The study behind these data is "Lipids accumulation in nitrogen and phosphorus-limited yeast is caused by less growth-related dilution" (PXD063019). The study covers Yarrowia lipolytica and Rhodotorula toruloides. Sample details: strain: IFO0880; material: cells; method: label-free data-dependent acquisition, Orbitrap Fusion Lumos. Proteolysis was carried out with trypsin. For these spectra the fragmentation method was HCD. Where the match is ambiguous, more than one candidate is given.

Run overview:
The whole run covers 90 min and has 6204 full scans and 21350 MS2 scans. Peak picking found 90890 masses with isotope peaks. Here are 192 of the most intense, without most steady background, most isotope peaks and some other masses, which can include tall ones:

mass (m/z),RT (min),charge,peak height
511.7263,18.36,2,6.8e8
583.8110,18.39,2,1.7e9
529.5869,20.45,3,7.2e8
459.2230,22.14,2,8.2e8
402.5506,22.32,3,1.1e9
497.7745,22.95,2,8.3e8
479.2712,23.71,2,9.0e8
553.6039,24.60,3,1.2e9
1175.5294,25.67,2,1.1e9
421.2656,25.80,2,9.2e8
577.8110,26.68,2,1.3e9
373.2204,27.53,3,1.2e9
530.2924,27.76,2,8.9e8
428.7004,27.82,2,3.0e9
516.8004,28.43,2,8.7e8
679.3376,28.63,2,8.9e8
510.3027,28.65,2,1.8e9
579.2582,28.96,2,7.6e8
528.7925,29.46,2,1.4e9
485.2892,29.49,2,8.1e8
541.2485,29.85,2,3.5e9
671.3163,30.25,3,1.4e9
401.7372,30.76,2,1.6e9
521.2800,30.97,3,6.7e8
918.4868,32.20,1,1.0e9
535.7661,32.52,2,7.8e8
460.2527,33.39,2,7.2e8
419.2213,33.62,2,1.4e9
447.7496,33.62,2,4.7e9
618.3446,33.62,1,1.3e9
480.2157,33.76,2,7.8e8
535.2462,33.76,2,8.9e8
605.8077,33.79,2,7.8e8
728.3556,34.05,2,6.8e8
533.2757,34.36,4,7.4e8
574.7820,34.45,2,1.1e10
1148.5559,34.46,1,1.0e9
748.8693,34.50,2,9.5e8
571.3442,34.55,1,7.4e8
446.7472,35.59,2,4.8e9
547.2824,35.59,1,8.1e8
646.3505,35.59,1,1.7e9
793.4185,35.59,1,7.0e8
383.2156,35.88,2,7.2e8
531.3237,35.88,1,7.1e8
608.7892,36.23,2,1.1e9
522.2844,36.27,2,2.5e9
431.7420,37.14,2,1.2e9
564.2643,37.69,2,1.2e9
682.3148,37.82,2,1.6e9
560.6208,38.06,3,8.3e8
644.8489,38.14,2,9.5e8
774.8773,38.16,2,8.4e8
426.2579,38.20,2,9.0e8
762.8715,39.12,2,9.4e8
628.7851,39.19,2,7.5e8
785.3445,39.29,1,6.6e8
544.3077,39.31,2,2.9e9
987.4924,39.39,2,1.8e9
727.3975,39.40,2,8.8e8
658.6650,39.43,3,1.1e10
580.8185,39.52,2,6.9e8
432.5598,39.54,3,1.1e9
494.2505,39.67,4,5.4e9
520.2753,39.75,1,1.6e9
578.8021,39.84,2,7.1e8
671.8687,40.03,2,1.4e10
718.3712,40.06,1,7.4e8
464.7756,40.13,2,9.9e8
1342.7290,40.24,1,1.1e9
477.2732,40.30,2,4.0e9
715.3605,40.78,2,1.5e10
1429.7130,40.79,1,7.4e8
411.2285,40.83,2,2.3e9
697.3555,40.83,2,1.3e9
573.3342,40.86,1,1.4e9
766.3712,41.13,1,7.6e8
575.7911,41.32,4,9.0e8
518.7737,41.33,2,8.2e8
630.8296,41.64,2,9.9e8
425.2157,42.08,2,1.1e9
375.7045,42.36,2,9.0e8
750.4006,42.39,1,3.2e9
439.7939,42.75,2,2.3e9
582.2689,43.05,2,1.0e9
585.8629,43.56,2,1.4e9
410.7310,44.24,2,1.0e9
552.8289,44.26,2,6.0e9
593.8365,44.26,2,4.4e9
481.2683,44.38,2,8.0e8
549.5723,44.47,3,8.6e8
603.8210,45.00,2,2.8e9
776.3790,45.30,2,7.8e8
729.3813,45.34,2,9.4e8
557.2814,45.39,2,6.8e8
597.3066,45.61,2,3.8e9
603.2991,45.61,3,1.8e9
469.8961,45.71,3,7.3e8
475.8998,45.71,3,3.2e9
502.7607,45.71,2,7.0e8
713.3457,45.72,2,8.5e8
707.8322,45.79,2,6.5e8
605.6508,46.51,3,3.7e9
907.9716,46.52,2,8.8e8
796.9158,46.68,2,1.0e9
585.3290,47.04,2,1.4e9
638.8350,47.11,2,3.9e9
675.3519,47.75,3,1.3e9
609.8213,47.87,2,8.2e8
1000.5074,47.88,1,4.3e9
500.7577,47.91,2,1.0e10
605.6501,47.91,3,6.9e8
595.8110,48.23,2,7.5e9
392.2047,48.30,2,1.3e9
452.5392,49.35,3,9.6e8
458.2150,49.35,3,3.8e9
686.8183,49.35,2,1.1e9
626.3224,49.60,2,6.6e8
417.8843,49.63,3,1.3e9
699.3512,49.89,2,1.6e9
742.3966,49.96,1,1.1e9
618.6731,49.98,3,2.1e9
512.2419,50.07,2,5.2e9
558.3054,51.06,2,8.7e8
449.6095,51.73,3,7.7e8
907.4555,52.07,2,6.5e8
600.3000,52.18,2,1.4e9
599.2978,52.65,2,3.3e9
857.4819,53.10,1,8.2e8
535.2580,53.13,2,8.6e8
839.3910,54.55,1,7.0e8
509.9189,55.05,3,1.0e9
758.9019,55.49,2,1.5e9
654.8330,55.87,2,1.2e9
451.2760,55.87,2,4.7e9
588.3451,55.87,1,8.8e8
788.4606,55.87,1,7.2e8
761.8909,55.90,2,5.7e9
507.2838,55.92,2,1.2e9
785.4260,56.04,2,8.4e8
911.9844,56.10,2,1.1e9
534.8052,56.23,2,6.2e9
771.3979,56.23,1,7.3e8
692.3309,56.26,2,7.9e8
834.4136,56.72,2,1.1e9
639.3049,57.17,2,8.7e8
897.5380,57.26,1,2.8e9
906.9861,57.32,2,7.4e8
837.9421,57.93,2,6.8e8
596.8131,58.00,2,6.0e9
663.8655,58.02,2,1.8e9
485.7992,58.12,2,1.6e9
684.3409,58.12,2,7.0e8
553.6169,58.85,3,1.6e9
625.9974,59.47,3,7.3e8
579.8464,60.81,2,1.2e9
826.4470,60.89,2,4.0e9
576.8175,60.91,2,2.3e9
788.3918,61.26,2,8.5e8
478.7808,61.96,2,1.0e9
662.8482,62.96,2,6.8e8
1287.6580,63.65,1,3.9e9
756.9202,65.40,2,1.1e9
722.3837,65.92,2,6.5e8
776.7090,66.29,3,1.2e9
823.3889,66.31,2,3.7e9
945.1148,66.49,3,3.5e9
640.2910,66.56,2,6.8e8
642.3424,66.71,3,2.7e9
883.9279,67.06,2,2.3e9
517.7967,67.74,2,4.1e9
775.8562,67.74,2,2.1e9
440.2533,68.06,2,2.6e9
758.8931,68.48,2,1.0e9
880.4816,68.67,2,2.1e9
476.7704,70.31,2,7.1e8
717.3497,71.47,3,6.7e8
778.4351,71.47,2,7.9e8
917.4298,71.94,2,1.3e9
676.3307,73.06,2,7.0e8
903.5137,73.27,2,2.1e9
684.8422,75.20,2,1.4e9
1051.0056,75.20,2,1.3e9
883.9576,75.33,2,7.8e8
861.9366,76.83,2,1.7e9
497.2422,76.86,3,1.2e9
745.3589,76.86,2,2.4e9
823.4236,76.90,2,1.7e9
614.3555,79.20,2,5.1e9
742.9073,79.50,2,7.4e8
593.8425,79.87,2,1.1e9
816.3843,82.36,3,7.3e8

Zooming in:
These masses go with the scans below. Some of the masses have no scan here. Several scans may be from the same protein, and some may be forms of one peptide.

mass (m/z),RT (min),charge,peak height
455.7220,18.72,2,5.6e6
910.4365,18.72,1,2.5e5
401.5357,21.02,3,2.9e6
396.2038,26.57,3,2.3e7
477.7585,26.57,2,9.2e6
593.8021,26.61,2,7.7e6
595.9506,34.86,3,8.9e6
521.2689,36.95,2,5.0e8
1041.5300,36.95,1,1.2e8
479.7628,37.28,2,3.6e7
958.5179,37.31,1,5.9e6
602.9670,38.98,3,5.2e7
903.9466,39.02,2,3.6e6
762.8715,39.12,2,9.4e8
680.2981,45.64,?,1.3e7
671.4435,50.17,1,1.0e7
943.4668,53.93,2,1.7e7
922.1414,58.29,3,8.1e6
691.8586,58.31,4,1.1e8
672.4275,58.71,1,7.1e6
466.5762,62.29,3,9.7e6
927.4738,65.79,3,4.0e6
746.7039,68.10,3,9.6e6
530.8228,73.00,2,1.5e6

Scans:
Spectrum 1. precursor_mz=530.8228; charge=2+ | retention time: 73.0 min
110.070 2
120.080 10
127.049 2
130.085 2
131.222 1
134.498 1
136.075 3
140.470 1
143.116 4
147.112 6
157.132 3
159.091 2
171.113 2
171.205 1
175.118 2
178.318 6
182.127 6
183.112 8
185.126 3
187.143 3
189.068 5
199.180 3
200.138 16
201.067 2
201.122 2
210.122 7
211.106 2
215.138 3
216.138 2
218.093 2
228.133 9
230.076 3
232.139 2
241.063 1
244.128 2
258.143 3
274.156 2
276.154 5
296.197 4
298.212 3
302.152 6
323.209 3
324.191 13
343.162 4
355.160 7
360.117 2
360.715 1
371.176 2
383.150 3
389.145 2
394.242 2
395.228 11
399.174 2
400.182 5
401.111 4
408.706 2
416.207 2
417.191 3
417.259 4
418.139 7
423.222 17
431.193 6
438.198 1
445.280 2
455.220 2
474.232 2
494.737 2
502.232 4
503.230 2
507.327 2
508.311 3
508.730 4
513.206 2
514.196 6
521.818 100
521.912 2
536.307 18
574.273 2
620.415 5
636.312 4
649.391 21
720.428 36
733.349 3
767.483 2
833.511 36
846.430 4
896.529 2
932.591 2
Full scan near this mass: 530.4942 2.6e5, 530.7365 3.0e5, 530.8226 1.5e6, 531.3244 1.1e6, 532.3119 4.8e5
Marked peaks:
- precursor-H2O(2+), 521.818
- y7, 833.511
- y6, 720.428
- y5, 649.391
- y4, 536.307
- y3, 423.222
- a2, 200.138
- b3-NH3, 324.191
- b4-NH3, 395.228
- Imm-F, 120.080
- b2, 228.133
- b2-H2O, 210.122
- y1, 147.112
- y2, 276.154
- b6-H2O, 620.415
- y7(2+), 417.259
- internal IAL, 298.212
- y2-H2O, 258.143
- b5-NH3, 508.311
- internal IA, 185.126
- b3-H2O, 323.209
- internal IA-CO, 157.132
- b7-H2O, 767.483
- b4-H2O, 394.242
- y1-NH3, 130.085
- b5-H2O, 507.327
- internal ALIF, 445.280
- b2-NH3, 211.106
- b8-H2O, 896.529
- y6(2+), 360.715
Rank 1: QVIALIFEK (99%)

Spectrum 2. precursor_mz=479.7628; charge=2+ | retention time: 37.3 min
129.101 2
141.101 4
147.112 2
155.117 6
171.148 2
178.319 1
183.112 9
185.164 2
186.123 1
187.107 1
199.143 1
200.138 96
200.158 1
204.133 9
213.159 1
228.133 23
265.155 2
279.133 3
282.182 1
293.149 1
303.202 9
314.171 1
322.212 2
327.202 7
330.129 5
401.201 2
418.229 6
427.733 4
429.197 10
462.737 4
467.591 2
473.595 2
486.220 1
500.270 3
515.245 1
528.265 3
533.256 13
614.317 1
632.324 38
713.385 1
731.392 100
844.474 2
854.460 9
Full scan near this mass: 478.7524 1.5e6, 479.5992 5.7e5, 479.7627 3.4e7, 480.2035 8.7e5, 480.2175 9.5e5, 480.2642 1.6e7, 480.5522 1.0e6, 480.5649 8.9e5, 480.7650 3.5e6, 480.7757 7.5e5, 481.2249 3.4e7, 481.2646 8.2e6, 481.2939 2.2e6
Marked peaks:
- y7, 731.392
- a2, 200.138
- y6, 632.324
- b2, 228.133
- y5, 533.256
- internal VVDD, 429.197
- y3, 303.202
- y2, 204.133
- b3, 327.202
- y4, 418.229
- internal VDD, 330.129
- internal IV-CO, 185.164
- y1-H2O, 129.101
- y4-NH3, 401.201
- y8, 844.474
- internal VV-CO, 171.148
- y1, 147.112
- internal VV, 199.143
- y5-H2O, 515.245
- y7-H2O, 713.385
- internal IV, 213.159
- y2-H2O, 186.123
- y2-NH3, 187.107
- internal VVD, 314.171
- y6-H2O, 614.317
Rank 1: NIVVDDVGK (99%)

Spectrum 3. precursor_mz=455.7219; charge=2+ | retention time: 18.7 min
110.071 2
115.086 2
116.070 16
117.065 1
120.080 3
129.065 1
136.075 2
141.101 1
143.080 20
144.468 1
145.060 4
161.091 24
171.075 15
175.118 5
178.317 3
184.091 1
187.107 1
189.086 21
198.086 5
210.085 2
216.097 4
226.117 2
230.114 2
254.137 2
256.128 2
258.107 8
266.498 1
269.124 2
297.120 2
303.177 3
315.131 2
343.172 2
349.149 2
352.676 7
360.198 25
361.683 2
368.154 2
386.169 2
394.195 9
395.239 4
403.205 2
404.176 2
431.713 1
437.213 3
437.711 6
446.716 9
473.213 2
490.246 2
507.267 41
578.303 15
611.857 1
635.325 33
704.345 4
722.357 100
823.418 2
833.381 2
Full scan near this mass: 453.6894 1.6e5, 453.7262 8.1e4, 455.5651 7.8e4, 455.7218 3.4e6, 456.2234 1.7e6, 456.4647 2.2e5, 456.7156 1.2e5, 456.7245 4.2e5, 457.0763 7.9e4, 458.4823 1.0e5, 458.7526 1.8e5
Marked peaks:
- y8, 722.357
- y5, 507.267
- y7, 635.325
- y4, 360.198
- a2, 161.091
- b2, 189.086
- y6, 578.303
- b2-H2O, 171.075
- precursor-H2O(2+), 446.716
- b3-H2O, 258.107
- y8-H2O(2+), 352.676
- y1, 175.118
- internal SGA-H2O, 198.086
- internal SGA, 216.097
- y8-H2O, 704.345
- internal SG, 145.060
- Imm-F, 120.080
- y3, 303.177
- b4-H2O, 315.131
- y4-NH3, 343.172
- y9-H2O(2+), 403.205
- b5-H2O, 386.169
- y8(2+), 361.683
- y5(2+), 254.137
- b5, 404.176
- internal GA, 129.065
- internal SG-CO, 117.065
Rank 1: STSGAFGGAR (99%)

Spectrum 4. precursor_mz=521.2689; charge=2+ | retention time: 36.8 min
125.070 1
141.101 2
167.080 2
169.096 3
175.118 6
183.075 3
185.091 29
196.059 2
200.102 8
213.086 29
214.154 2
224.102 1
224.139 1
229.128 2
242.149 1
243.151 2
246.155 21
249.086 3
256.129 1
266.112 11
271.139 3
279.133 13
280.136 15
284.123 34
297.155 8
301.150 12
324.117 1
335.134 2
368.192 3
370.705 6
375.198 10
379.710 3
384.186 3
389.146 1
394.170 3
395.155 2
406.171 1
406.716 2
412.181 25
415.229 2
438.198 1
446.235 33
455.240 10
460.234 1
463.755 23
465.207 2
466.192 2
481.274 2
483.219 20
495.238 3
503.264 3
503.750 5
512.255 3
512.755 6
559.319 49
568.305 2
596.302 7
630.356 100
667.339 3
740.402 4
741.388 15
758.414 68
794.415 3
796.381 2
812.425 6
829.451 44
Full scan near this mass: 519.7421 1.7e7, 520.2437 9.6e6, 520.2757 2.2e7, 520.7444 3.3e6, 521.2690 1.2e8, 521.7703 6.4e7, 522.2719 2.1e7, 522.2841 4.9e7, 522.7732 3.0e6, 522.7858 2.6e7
Marked peaks:
- y6, 630.356
- y7, 758.414
- y5, 559.319
- y8, 829.451
- b3, 284.123
- y4, 446.235
- b2, 213.086
- a2, 185.091
- b4, 412.181
- y9(2+), 463.755
- y2, 246.155
- b5, 483.219
- y7-NH3, 741.388
- b3-H2O, 266.112
- y3, 375.198
- y9-NH3(2+), 455.240
- internal PAQ, 297.155
- internal AQ, 200.102
- b6, 596.302
- y7-H2O(2+), 370.705
- y8-NH3, 812.425
- precursor-NH3(2+), 512.755
- y1, 175.118
- y7-H2O, 740.402
- internal PA, 169.096
- b7, 667.339
- internal PAQA, 368.192
- internal AQA, 271.139
- a4, 384.186
- b4-H2O, 394.170
- y7(2+), 379.710
- b5-NH3, 466.192
- b4-NH3, 395.155
- b5-H2O, 465.207
- b8, 796.381
- internal PA-CO, 141.101
- y8-NH3(2+), 406.716
- a6, 568.305
- y2-NH3, 229.128
- internal PAQAL, 481.274
- y8(2+), 415.229
- a3, 256.129
Rank 1: DPAQALAEAR (99%)

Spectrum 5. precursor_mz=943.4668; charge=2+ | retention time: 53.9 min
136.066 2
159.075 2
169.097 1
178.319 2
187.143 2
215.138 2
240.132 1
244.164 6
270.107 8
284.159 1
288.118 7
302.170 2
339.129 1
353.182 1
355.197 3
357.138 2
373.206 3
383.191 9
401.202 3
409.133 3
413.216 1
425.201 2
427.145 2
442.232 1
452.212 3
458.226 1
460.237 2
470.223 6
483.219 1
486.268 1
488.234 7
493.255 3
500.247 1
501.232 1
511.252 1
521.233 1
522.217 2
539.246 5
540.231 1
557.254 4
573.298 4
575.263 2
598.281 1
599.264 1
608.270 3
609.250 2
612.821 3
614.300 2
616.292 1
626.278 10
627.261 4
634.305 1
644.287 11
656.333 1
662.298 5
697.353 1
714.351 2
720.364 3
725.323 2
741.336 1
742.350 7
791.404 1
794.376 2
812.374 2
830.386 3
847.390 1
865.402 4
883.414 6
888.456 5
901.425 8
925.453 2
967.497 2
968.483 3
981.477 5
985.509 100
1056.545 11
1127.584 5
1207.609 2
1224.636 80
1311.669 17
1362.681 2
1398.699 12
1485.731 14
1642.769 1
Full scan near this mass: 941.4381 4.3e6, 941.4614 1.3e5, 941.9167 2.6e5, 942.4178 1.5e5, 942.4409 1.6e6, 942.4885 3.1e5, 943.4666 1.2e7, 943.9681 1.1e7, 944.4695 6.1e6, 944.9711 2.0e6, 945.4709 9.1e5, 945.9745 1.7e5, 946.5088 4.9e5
Marked peaks:
- y10, 985.509
- y13, 1224.636
- y14, 1311.669
- y16, 1485.731
- y15, 1398.699
- y11, 1056.545
- b7-H2O, 644.287
- b4-H2O, 383.191
- b3-H2O, 270.107
- b10, 901.425
- b3, 288.118
- b5, 488.234
- b5-H2O, 470.223
- b10-H2O, 883.414
- y2, 244.164
- y12, 1127.584
- y9, 888.456
- b7, 662.298
- b6-H2O, 557.254
- y6, 573.298
- b4, 401.202
- b9, 830.386
- y10-NH3, 968.483
- a4, 373.206
- y10(2+), 493.255
- y13(2+), 612.821
- y4-NH3, 355.197
- y7, 720.364
- y13-NH3, 1207.609
- a5, 460.237
- a2, 159.075
- b9-H2O, 812.374
- b6, 575.263
- internal TL-CO, 187.143
- internal TL, 215.138
- y10-H2O, 967.497
- internal TLS, 302.170
- internal TLS-H2O, 284.159
- y8, 791.404
- internal PPAF, 413.216
- y5, 486.268
- a7, 634.305
- internal PPAFS, 500.247
- y14(2+), 656.333
- b8-H2O, 741.336
- internal PA, 169.097
- internal PAA, 240.132
- b18, 1642.769
Rank 1: N[+0.9840]ATLSSSPAAPPAFSNGAPK (99%)

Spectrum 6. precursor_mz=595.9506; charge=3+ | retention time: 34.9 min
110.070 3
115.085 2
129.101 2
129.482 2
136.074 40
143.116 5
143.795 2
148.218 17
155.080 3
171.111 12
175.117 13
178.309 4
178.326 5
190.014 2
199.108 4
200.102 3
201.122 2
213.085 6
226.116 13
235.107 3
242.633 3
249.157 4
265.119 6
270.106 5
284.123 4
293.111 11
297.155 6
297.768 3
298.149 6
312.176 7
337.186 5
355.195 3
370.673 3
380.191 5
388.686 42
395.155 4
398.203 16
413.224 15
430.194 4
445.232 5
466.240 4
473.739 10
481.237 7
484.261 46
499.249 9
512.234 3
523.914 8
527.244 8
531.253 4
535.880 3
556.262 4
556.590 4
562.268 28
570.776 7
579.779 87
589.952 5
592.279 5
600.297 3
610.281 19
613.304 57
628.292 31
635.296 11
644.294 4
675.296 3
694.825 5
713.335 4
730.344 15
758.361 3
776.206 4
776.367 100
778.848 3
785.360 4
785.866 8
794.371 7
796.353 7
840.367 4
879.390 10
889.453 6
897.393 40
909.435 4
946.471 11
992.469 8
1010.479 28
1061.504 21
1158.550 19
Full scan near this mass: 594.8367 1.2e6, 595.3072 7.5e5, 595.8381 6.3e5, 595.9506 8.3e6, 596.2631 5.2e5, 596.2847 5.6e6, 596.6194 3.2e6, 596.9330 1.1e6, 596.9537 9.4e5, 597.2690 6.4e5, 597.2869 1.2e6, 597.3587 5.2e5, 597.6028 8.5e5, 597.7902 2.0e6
Marked peaks:
- y6, 776.367
- y10(2+), 579.779
- y5, 613.304
- y4, 484.261
- y6(2+), 388.686
- Imm-Y, 136.074
- b9, 897.393
- b6, 628.292
- y15(3+), 562.268
- b10, 1010.479
- y9, 1061.504
- y10, 1158.550
- b6-H2O, 610.281
- b4, 398.203
- y3, 413.224
- y13(2+), 730.344
- y1, 175.117
- internal PQ, 226.116
- a2, 171.111
- internal YE, 293.111
- y11-H2O(2+), 635.296
- y8, 946.471
- y8(2+), 473.739
- b9-H2O, 879.390
- b5, 499.249
- y14-NH3(2+), 785.866
- b10-H2O, 992.469
- internal PQATE, 527.244
- y14(2+), 794.371
- y10-H2O(2+), 570.776
- y2, 312.176
- b5-H2O, 481.237
- internal YE-CO, 265.119
- internal PQA, 297.155
- y5-H2O(2+), 298.149
- internal PN[+0.9840], 213.085
- y7, 889.453
- precursor-H2O(3+), 589.952
- y7(2+), 445.232
- b4-H2O, 380.191
- y12(2+), 694.825
- internal PN[+0.9840]G, 270.106
- b2, 199.108
- y9(2+), 531.253
- y14-H2O(2+), 785.360
- internal QATE, 430.194
- b8, 840.367
- y11(2+), 644.294
- y6-H2O, 758.361
- y4(2+), 242.633
- Imm-H, 110.070
- internal QA, 200.102
- a6, 600.297
- internal PN[+0.9840]GIYE, 675.296
Rank 1: TPQATEPN[+0.9840]GIYEATHR (99%)

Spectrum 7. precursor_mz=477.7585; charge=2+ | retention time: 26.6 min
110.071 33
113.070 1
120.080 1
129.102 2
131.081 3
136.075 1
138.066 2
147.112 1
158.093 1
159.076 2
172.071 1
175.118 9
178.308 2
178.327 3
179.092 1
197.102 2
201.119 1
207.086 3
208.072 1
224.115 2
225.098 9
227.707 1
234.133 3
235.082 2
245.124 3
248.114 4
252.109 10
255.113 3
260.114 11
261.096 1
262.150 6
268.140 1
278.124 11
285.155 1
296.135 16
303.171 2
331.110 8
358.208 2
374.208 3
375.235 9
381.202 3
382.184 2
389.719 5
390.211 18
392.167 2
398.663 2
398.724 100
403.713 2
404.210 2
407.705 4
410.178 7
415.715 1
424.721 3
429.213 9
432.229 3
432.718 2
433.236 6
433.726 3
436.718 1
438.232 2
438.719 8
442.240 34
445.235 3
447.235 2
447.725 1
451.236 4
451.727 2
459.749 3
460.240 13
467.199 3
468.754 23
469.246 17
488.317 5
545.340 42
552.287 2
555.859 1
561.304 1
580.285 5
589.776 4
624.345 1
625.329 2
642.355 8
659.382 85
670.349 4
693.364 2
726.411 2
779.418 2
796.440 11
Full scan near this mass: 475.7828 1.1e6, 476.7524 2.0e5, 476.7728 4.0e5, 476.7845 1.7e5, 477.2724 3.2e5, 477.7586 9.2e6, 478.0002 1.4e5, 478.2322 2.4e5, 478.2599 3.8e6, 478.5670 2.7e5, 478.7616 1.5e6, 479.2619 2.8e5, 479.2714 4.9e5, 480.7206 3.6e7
Marked peaks:
- y7(2+), 398.724
- y6, 659.382
- y5, 545.340
- y8(2+), 442.240
- Imm-H, 110.071
- precursor-H2O(2+), 468.754
- y7-NH3(2+), 390.211
- precursor-NH3(2+), 469.246
- b3, 296.135
- b3-H2O, 278.124
- y7, 796.440
- internal HN, 252.109
- y3, 375.235
- b5-H2O(2+), 225.098
- y1, 175.118
- y6-NH3, 642.355
- b4, 410.178
- y8-H2O(2+), 433.236
- y2, 262.150
- y7-H2O(2+), 389.719
- b6, 580.285
- y4, 488.317
- y8-NH3(2+), 433.726
- y2-NH3, 245.124
- a2, 131.081
- b5, 467.199
- y3-NH3, 358.208
- b2, 159.076
- internal HN-CO, 224.115
- a4, 382.184
- b7, 693.364
- a6, 552.287
- y7-NH3, 779.418
- b4-H2O, 392.167
- internal NGI, 285.155
- y1-NH3, 158.093
- internal NG, 172.071
- a3, 268.140
Rank 1: ASHNGILSR (99%)

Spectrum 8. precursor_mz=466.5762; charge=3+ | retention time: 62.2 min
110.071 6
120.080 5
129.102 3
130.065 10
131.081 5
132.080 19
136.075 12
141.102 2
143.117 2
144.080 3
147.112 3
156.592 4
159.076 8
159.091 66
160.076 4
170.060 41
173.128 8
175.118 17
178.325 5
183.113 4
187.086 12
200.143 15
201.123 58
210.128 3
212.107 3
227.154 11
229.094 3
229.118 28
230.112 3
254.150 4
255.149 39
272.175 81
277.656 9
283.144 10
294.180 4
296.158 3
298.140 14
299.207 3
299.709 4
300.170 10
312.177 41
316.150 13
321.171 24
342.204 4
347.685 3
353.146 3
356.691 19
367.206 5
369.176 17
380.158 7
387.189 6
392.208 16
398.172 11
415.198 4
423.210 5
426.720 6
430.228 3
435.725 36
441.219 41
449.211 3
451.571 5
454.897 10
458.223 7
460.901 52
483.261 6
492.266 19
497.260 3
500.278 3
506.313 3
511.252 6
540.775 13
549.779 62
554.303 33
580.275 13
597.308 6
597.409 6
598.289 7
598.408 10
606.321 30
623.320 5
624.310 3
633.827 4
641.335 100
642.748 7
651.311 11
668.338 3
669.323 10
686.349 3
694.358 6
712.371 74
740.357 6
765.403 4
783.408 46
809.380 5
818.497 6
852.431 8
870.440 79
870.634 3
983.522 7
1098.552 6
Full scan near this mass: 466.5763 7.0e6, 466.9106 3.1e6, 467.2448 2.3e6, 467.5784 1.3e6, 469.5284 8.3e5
Marked peaks:
- y5, 641.335
- a2, 272.175
- y8, 870.440
- y6, 712.371
- Imm-W, 159.091
- y10(2+), 549.779
- internal LS, 201.123
- precursor-NH3(3+), 460.901
- y7, 783.408
- y3, 441.219
- y2, 312.177
- y8(2+), 435.725
- y4, 554.303
- y11(2+), 606.321
- internal ID, 229.118
- y5(2+), 321.171
- y9(2+), 492.266
- y6(2+), 356.691
- y1, 175.118
- y7(2+), 392.208
- internal DLS-H2O, 298.140
- y10-H2O(2+), 540.775
- internal DLS, 316.150
- b2, 300.170
- y4(2+), 277.656
- internal LS-CO, 173.128
- y8-H2O, 852.431
- internal SA, 159.076
- y9, 983.522
- y9-H2O(2+), 483.261
- y6-H2O, 694.358
- y8-H2O(2+), 426.720
- Imm-H, 110.071
- y10, 1098.552
- internal DLSA, 387.189
- y5-H2O, 623.320
- internal SA-CO, 131.081
- y3-H2O, 423.210
- internal LS-H2O, 183.113
- b3, 415.198
- y2(2+), 156.592
- y7-H2O, 765.403
- internal IDL, 342.204
- y3-H2O(2+), 212.107
- internal SAA, 230.112
- b6, 686.349
- b6-H2O, 668.338
- y6-H2O(2+), 347.685
- y5-NH3, 624.310
Rank 1: WIDLSAASLEHR (99%)

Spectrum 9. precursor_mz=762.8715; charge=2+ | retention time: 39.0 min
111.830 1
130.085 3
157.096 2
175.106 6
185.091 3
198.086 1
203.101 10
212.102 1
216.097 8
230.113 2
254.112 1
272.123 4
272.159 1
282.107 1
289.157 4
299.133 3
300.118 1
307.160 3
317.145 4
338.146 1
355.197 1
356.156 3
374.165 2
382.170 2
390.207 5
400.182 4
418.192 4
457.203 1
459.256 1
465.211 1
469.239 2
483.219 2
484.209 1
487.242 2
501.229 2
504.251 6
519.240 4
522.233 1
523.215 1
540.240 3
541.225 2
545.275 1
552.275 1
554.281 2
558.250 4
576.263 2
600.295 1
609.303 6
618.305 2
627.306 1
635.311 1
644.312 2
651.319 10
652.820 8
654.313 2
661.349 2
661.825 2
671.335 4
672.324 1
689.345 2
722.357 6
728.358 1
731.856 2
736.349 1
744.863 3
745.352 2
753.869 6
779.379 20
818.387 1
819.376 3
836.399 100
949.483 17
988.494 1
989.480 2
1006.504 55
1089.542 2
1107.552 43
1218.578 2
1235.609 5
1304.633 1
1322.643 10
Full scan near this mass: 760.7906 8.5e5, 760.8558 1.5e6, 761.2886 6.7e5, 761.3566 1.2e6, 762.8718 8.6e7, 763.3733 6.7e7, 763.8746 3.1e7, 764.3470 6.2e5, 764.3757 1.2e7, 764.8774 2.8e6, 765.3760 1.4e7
Marked peaks:
- y9, 836.399
- y11, 1006.504
- y12, 1107.552
- y8, 779.379
- y10, 949.483
- y14, 1322.643
- b2, 203.101
- y6, 651.319
- y14-H2O(2+), 652.820
- internal SQ, 216.097
- precursor-H2O(2+), 753.869
- y7, 722.357
- y5, 504.251
- a2, 175.106
- y13-H2O(2+), 609.303
- y13, 1235.609
- y4, 390.207
- internal TSQ, 317.145
- b6-H2O, 558.250
- b4-H2O, 400.182
- b3-H2O, 272.123
- b7-H2O, 671.335
- b5, 519.240
- b4, 418.192
- b2-H2O, 185.091
- internal TSQ-H2O, 299.133
- y9-NH3, 819.376
- b6, 576.263
- y12-H2O, 1089.542
- b5-H2O, 501.229
- b7, 689.345
- a7, 661.349
- y14(2+), 661.825
- internal QT, 230.113
- b13-H2O, 1218.578
- internal SQTG, 374.165
- y12(2+), 554.281
- y11-NH3, 989.480
- y13(2+), 618.305
- b8-H2O, 728.358
- y14-H2O, 1304.633
- y12-H2O(2+), 545.275
- b7-NH3, 672.324
- y9-H2O, 818.387
- internal SQ-H2O, 198.086
- y11-H2O, 988.494
- internal QT-H2O, 212.102
- internal TGI, 272.159
Rank 1: TTSQTGIGGAFNTGGR (99%)

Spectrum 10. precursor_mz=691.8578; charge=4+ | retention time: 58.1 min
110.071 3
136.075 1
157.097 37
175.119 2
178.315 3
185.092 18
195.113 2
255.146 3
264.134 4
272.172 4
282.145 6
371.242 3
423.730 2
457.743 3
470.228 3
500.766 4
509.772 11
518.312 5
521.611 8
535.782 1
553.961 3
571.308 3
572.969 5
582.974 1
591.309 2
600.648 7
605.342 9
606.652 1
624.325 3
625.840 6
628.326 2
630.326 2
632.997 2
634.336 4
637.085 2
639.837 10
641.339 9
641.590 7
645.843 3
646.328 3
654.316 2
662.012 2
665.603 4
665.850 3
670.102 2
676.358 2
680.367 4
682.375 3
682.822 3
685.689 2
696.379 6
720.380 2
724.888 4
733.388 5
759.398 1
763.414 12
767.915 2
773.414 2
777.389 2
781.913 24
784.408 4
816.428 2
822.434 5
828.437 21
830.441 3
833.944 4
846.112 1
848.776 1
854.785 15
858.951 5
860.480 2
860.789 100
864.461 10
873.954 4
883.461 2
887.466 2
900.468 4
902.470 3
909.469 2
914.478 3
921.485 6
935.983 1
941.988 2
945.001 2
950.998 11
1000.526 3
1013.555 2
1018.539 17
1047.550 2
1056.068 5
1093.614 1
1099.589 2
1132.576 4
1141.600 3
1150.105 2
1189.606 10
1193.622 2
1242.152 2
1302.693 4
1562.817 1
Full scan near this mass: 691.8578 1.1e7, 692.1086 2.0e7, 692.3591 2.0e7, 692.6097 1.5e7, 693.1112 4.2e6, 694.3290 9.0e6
Marked peaks:
- y26(3+), 860.789
- a2, 157.097
- y25(3+), 828.437
- b2, 185.092
- y10, 1018.539
- y7, 763.414
- y10(2+), 509.772
- b20(2+), 950.998
- y12, 1189.606
- b9, 864.461
- y5, 605.342
- y9, 921.485
- b3, 282.145
- y21(2+), 1056.068
- y22(3+), 733.388
- y4, 518.312
- y10-H2O(2+), 500.766
- y13, 1302.693
- b20(3+), 634.336
- y2, 272.172
- b18(2+), 873.954
- y17(2+), 833.944
- y11, 1132.576
- b3-H2O, 264.134
- y16(2+), 784.408
- Imm-H, 110.071
- y18(2+), 902.470
- internal PPSTS, 470.228
- y2-NH3, 255.146
- y23-NH3(2+), 1141.600
- y3, 371.242
- y10-H2O, 1000.526
- y26(4+), 645.843
- y24(2+), 1193.622
- y27(4+), 670.102
- y25(2+), 1242.152
- y14(2+), 720.380
- internal PP, 195.113
- b20-H2O(2+), 941.988
- y23(2+), 1150.105
- y8-H2O(2+), 423.730
- y22(2+), 1099.589
- y21-NH3(2+), 1047.550
- b7, 654.316
- y1, 175.119
- b18(3+), 582.974
Rank 1: SPPPSTSPLPHVGAHLGNPGTASSFVPR (99%)

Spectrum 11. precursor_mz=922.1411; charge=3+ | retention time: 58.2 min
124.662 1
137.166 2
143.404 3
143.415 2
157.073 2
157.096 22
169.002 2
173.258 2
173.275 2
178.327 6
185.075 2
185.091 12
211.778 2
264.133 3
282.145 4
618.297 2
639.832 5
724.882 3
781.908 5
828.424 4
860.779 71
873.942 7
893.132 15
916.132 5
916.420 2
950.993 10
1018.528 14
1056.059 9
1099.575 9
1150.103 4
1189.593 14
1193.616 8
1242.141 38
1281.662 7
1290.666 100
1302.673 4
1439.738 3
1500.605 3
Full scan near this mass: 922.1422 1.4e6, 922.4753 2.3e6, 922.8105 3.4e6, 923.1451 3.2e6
The same neutral mass as scan 10, in a different charge state and at about the same time. Recurring here: scan 10's y13, y21(2+), y22(2+), y23(2+), y24(2+), y25(2+), y25(3+) and y26(3+).
Marked peaks:
- y26(2+), 1290.666
- y26(3+), 860.779
- y25(2+), 1242.141
- a2, 157.096
- y27(3+), 893.132
- y12, 1189.593
- y10, 1018.528
- b2, 185.091
- b20(2+), 950.993
- y21(2+), 1056.059
- y22(2+), 1099.575
- y24(2+), 1193.616
- y26-H2O(2+), 1281.662
- b18(2+), 873.942
- precursor-H2O(3+), 916.132
- b3, 282.145
- y23(2+), 1150.103
- y13, 1302.673
- y25(3+), 828.424
- y14, 1439.738
- b3-H2O, 264.133
Rank 1: SPPPSTSPLPHVGAHLGNPGTASSFVPR (90%)

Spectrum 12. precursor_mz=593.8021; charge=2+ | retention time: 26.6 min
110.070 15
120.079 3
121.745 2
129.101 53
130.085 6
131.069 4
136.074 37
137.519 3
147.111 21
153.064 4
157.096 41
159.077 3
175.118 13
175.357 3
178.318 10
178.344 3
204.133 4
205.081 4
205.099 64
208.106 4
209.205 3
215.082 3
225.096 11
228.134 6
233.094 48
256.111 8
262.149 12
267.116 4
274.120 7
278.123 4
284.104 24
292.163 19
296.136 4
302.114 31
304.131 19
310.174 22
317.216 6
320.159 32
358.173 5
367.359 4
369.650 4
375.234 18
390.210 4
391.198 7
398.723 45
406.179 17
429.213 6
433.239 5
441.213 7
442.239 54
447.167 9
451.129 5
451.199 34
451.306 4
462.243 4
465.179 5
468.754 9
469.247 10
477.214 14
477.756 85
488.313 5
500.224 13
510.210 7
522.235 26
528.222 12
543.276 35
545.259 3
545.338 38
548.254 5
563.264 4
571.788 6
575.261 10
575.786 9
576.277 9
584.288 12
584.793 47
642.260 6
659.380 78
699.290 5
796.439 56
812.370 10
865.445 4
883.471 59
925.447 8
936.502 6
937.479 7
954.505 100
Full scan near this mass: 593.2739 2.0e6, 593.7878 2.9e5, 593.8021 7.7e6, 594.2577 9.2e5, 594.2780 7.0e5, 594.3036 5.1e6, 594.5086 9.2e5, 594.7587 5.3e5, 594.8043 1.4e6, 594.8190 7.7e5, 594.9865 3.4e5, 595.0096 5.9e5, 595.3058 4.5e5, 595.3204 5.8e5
Relative to scan 7, the neutral mass is about 232.09 Da heavier. The two peak together, so the shorter may have broken off the longer in the ion source. Shared peaks include that scan's y2, y3, y4, y5, y6, y7, y7(2+) and y8(2+). Moved by the same mass: that scan's b3 to 528.222 (b5 here), b4 to 642.260 (b6 here), b5 to 699.290 (b7 here), b6 to 812.370 (b8 here), b7 to 925.447 (b9 here).
Marked peaks:
- y9, 954.505
- y9(2+), 477.756
- y6, 659.380
- a2, 205.099
- y8, 883.471
- y7, 796.439
- y8(2+), 442.239
- b2, 233.094
- precursor-H2O(2+), 584.793
- y7(2+), 398.723
- y5, 545.338
- y10(2+), 543.276
- b3, 304.131
- y3, 375.234
- Imm-H, 110.070
- y1, 175.118
- a5, 500.224
- y2, 262.149
- b5, 528.222
- internal SH, 225.096
- b8, 812.370
- y9-NH3(2+), 469.247
- y9-H2O(2+), 468.754
- b9, 925.447
- b5-H2O, 510.210
- y9-NH3, 937.479
- y9-H2O, 936.502
- b6, 642.260
- y4, 488.313
- b7, 699.290
- y7-NH3(2+), 390.210
- internal ASH-H2O, 278.123
- internal ASH, 296.136
- b2-H2O, 215.082
- internal AS, 159.077
Rank 1: TMASHNGILSR (99%)

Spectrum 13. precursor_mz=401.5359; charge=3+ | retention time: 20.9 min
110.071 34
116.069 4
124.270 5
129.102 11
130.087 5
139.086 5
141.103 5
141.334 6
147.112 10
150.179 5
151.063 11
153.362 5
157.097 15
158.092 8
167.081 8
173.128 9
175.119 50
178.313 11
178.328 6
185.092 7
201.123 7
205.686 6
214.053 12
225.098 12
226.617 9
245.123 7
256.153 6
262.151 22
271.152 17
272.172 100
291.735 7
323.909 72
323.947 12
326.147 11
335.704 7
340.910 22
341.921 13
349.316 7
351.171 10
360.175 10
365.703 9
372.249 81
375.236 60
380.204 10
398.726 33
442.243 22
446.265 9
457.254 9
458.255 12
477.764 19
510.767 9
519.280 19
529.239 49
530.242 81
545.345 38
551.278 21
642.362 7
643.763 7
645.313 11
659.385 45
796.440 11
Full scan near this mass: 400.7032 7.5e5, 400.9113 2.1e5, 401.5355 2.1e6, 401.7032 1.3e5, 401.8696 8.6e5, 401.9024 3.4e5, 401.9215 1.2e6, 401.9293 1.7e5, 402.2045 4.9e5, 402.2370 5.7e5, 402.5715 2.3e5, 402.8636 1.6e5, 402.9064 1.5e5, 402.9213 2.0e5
Relative to scan 12, this peptide measures about 16.00 Da heavier. The peaks in common include that scan's y2, y3, y5, y6, y7, y7(2+), y8(2+) and y9(2+). Moved by the same mass, divided by the ion's charge: that scan's y10(2+) to 551.278.
Marked peaks:
- y3, 375.236
- y1, 175.119
- y6, 659.385
- y5, 545.345
- Imm-H, 110.071
- y7(2+), 398.726
- y2, 262.151
- y8(2+), 442.243
- y10(2+), 551.278
- y9(2+), 477.764
- y10-CH4SO(2+), 519.280
- y7, 796.440
- precursor-CH4SO(3+), 380.204
- y1-NH3, 158.092
- y2-NH3, 245.123
- y6-NH3, 642.362
- b2-CH4SO, 185.092
Rank 1: TM[+15.9949]ASHNGILSR (99%)

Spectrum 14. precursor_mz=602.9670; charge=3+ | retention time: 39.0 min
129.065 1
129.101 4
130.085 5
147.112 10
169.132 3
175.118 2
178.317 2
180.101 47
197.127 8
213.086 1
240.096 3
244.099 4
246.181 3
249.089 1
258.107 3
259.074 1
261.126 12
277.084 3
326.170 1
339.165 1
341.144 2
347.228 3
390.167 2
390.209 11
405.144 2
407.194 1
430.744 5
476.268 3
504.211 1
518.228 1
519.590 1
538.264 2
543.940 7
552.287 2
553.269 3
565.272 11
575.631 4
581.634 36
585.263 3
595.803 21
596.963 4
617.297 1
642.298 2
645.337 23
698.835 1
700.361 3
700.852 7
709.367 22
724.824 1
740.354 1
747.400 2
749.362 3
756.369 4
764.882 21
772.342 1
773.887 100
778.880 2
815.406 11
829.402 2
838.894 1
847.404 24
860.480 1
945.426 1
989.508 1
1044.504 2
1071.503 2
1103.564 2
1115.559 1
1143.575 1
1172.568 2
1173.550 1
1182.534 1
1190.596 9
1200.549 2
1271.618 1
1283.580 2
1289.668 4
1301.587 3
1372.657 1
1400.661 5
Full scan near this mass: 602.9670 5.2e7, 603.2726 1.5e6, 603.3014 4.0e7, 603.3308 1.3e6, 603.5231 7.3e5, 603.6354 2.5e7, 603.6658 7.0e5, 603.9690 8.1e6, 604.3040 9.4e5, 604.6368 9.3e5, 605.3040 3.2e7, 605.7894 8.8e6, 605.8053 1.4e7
Marked peaks:
- y13(2+), 773.887
- precursor-CH4SO(3+), 581.634
- y14(2+), 847.404
- y11(2+), 645.337
- y12(2+), 709.367
- y13-H2O(2+), 764.882
- y10(2+), 595.803
- b2, 261.126
- y14(3+), 565.272
- y14-CH4SO(2+), 815.406
- y1, 147.112
- y10, 1190.596
- b2-CH4SO, 197.127
- y12-NH3(2+), 700.852
- y7(2+), 430.744
- y1-NH3, 130.085
- y1-H2O, 129.101
- y11, 1289.668
- precursor-H2O(3+), 596.963
- y2, 246.181
- internal EQ-H2O, 240.096
- y4, 476.268
- y12-H2O(2+), 700.361
- internal M[+15.9949]E, 277.084
- internal EQ, 258.107
- y3, 347.228
- y9(2+), 552.287
- y9, 1103.564
- b3, 390.167
- y6, 747.400
- internal M[+15.9949]EQ, 405.144
- y7, 860.480
- y14-NH3(2+), 838.894
- b4, 518.228
- b3-CH4SO, 326.170
- b5, 617.297
- internal M[+15.9949]EQV, 504.211
- internal M[+15.9949]E-CO, 249.089
- internal M[+15.9949]E-H2O, 259.074
Rank 1: LM[+15.9949]EQVSNEIRDETVK (99%)

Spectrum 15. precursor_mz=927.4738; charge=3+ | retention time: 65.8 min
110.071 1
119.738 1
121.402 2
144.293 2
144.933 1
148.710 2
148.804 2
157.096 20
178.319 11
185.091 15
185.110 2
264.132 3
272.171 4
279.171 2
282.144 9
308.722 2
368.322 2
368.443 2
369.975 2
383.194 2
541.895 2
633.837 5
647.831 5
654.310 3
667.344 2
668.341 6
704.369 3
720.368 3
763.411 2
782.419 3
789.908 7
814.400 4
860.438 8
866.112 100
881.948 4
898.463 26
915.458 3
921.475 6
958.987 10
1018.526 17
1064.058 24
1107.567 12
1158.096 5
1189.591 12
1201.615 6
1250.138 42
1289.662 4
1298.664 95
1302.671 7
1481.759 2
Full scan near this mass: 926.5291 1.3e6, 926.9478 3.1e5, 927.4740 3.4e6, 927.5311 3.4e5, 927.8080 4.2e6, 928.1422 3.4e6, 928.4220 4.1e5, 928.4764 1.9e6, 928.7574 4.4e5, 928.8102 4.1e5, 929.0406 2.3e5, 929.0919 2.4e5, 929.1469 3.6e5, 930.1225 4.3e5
Compared with scan 10, this peptide measures about 16.00 Da heavier. The peaks in common include scan 10's b7, y2, y7, y9, y10, y12, y13 and y14(2+). Shifted by that mass, divided by the ion's charge: scan 10's b18(2+) to 881.948, b20(2+) to 958.987, y21(2+) to 1064.058, y22(2+) to 1107.567, y23(2+) to 1158.096.
Marked peaks:
- y26(3+), 866.112
- y26(2+), 1298.664
- y25(2+), 1250.138
- y27(3+), 898.463
- y21(2+), 1064.058
- a2, 157.096
- y10, 1018.526
- b2, 185.091
- y22(2+), 1107.567
- y12, 1189.591
- b20(2+), 958.987
- b3, 282.144
- y13, 1302.671
- y9, 921.475
- y24(2+), 1201.615
- y23(2+), 1158.096
- b18(2+), 881.948
- y2, 272.171
- y26-H2O(2+), 1289.662
- b3-H2O, 264.132
- y14(2+), 720.368
- b7, 654.310
- y7, 763.411
- internal PPST, 383.194
- Imm-H, 110.071
Rank 1: SPPPSTSPLPH[+15.9949]VGAHLGNPGTASSFVPR (55%); alternatively SPPPSTSPLP[+15.9949]HVGAHLGNPGTASSFVPR (10%); alternatively SPPPSTSPLPHVGAH[+15.9949]LGNPGTASSFVPR (5%); alternatively something unlisted (30%)
Same sequence; the site is what is uncertain.

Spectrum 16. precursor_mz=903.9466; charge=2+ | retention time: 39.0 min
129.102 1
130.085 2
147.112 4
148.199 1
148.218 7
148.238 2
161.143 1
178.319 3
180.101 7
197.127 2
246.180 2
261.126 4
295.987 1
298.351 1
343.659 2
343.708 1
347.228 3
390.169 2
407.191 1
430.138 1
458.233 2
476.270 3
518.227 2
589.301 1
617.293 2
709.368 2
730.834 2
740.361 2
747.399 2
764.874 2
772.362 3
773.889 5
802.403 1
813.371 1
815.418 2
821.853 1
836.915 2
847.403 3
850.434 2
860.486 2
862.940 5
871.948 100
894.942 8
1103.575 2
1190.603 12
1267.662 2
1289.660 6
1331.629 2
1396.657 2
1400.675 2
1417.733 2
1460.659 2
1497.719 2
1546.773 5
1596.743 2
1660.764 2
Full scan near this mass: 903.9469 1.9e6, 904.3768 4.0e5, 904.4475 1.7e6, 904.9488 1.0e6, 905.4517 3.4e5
The same neutral mass as scan 14, in a different charge state and at about the same time. Shared peaks include scan 14's y6, y7, y9, y10, y11, y12(2+), y13(2+) and y14(2+).
Marked peaks:
- precursor-CH4SO(2+), 871.948
- y10, 1190.603
- precursor-H2O(2+), 894.942
- y11, 1289.660
- y13, 1546.773
- y13(2+), 773.889
- b2, 261.126
- y1, 147.112
- y14(2+), 847.403
- y3, 347.228
- y4, 476.270
- b13-H2O(2+), 772.362
- y7, 860.486
- y12(2+), 709.368
- b4, 518.227
- b14, 1660.764
- y2, 246.180
- y6, 747.399
- b12(2+), 730.834
- b12, 1460.659
- b3, 390.169
- y12-NH3, 1400.675
- b11, 1331.629
- b2-CH4SO, 197.127
- y1-NH3, 130.085
- b5, 617.293
- y13-H2O(2+), 764.874
- y12, 1417.733
- b13-CH4SO, 1497.719
- y9, 1103.575
- y1-H2O, 129.102
- a5, 589.301
Rank 1: LM[+15.9949]EQVSNEIRDETVK (99%)

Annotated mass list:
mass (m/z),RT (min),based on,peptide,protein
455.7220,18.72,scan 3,STSGAFGGAR,BY PROTMAP: gi|472587272|gb|EMS24771.1| translation initiation factor eIF-4F [Rhodosporidium toruloides NP11] gi|647401199|emb|CDR47281.1| RHTO0S14e01486g1_1 [Rhodosporidium toruloides] (A0A0K3CEB0)
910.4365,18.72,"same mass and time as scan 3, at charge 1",STSGAFGGAR,BY PROTMAP: gi|472587272|gb|EMS24771.1| translation initiation factor eIF-4F [Rhodosporidium toruloides NP11] gi|647401199|emb|CDR47281.1| RHTO0S14e01486g1_1 [Rhodosporidium toruloides] (A0A0K3CEB0)
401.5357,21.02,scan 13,TM[+15.9949]ASHNGILSR,Salivary gland secretion 1 (A0A0K3CM42)
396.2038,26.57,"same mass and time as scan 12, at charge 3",TMASHNGILSR,Salivary gland secretion 1 (A0A0K3CM42)
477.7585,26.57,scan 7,ASHNGILSR,Salivary gland secretion 1 (A0A0K3CM42)
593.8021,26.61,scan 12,TMASHNGILSR,Salivary gland secretion 1 (A0A0K3CM42)
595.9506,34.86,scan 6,TPQATEPN[+0.9840]GIYEATHR,Salivary gland secretion 1 (A0A0K3CM42)
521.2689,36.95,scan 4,DPAQALAEAR,BY PROTMAP: gi|472587272|gb|EMS24771.1| translation initiation factor eIF-4F [Rhodosporidium toruloides NP11] gi|647401199|emb|CDR47281.1| RHTO0S14e01486g1_1 [Rhodosporidium toruloides] (A0A0K3CEB0)
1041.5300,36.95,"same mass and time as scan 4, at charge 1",DPAQALAEAR,BY PROTMAP: gi|472587272|gb|EMS24771.1| translation initiation factor eIF-4F [Rhodosporidium toruloides NP11] gi|647401199|emb|CDR47281.1| RHTO0S14e01486g1_1 [Rhodosporidium toruloides] (A0A0K3CEB0)
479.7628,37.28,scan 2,NIVVDDVGK,Salivary gland secretion 1 (A0A0K3CM42)
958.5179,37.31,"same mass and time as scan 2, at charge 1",NIVVDDVGK,Salivary gland secretion 1 (A0A0K3CM42)
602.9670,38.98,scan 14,LM[+15.9949]EQVSNEIRDETVK,BY PROTMAP: gi|472587272|gb|EMS24771.1| translation initiation factor eIF-4F [Rhodosporidium toruloides NP11] gi|647401199|emb|CDR47281.1| RHTO0S14e01486g1_1 [Rhodosporidium toruloides] (A0A0K3CEB0)
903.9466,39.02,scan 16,LM[+15.9949]EQVSNEIRDETVK,BY PROTMAP: gi|472587272|gb|EMS24771.1| translation initiation factor eIF-4F [Rhodosporidium toruloides NP11] gi|647401199|emb|CDR47281.1| RHTO0S14e01486g1_1 [Rhodosporidium toruloides] (A0A0K3CEB0)
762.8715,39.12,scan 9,TTSQTGIGGAFNTGGR,BY PROTMAP: gi|472587272|gb|EMS24771.1| translation initiation factor eIF-4F [Rhodosporidium toruloides NP11] gi|647401199|emb|CDR47281.1| RHTO0S14e01486g1_1 [Rhodosporidium toruloides] (A0A0K3CEB0)
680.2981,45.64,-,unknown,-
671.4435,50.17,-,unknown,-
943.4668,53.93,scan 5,N[+0.9840]ATLSSSPAAPPAFSNGAPK,BY PROTMAP: gi|472587272|gb|EMS24771.1| translation initiation factor eIF-4F [Rhodosporidium toruloides NP11] gi|647401199|emb|CDR47281.1| RHTO0S14e01486g1_1 [Rhodosporidium toruloides] (A0A0K3CEB0)
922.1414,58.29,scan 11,SPPPSTSPLPHVGAHLGNPGTASSFVPR,BY PROTMAP: gi|472587272|gb|EMS24771.1| translation initiation factor eIF-4F [Rhodosporidium toruloides NP11] gi|647401199|emb|CDR47281.1| RHTO0S14e01486g1_1 [Rhodosporidium toruloides] (A0A0K3CEB0)
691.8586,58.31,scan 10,SPPPSTSPLPHVGAHLGNPGTASSFVPR,BY PROTMAP: gi|472587272|gb|EMS24771.1| translation initiation factor eIF-4F [Rhodosporidium toruloides NP11] gi|647401199|emb|CDR47281.1| RHTO0S14e01486g1_1 [Rhodosporidium toruloides] (A0A0K3CEB0)
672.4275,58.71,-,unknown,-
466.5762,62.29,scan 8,WIDLSAASLEHR,Salivary gland secretion 1 (A0A0K3CM42)
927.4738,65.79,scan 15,SPPPSTSPLPH[+15.9949]VGAHLGNPGTASSFVPR (uncertain),"BY PROTMAP: gi|472587272|gb|EMS24771.1| translation initiation factor eIF-4F [Rhodosporidium toruloides NP11] gi|647401199|emb|CDR47281.1| RHTO0S14e01486g1_1 [Rhodosporidium toruloides] (A0A0K3CEB0), if the peptide is right"
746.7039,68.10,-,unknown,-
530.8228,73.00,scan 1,QVIALIFEK,BY PROTMAP: gi|472587272|gb|EMS24771.1| translation initiation factor eIF-4F [Rhodosporidium toruloides NP11] gi|647401199|emb|CDR47281.1| RHTO0S14e01486g1_1 [Rhodosporidium toruloides] (A0A0K3CEB0)

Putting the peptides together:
- Scans 1, 3, 4, 5, 9, 10, 11, 14 and 16: 7 peptides of BY PROTMAP: gi|472587272|gb|EMS24771.1| translation initiation factor eIF-4F [Rhodosporidium toruloides NP11] gi|647401199|emb|CDR47281.1| RHTO0S14e01486g1_1 [Rhodosporidium toruloides] (FGENESH: predicted gene_2.561, A0A0K3CEB0). These scans cover residues 282-301, 364-391, 834-843, 1049-1058, 1064-1079, 1185-1193 and 1211-1225 of its 1744 residues. Scan 15 may belong here too.
- Scans 2, 6, 7, 8, 12 and 13: 5 peptides of Salivary gland secretion 1 (FGENESH: predicted gene_14.135, A0A0K3CM42). These scans cover residues 194-220, 545-553 and 556-567 of its 603 residues.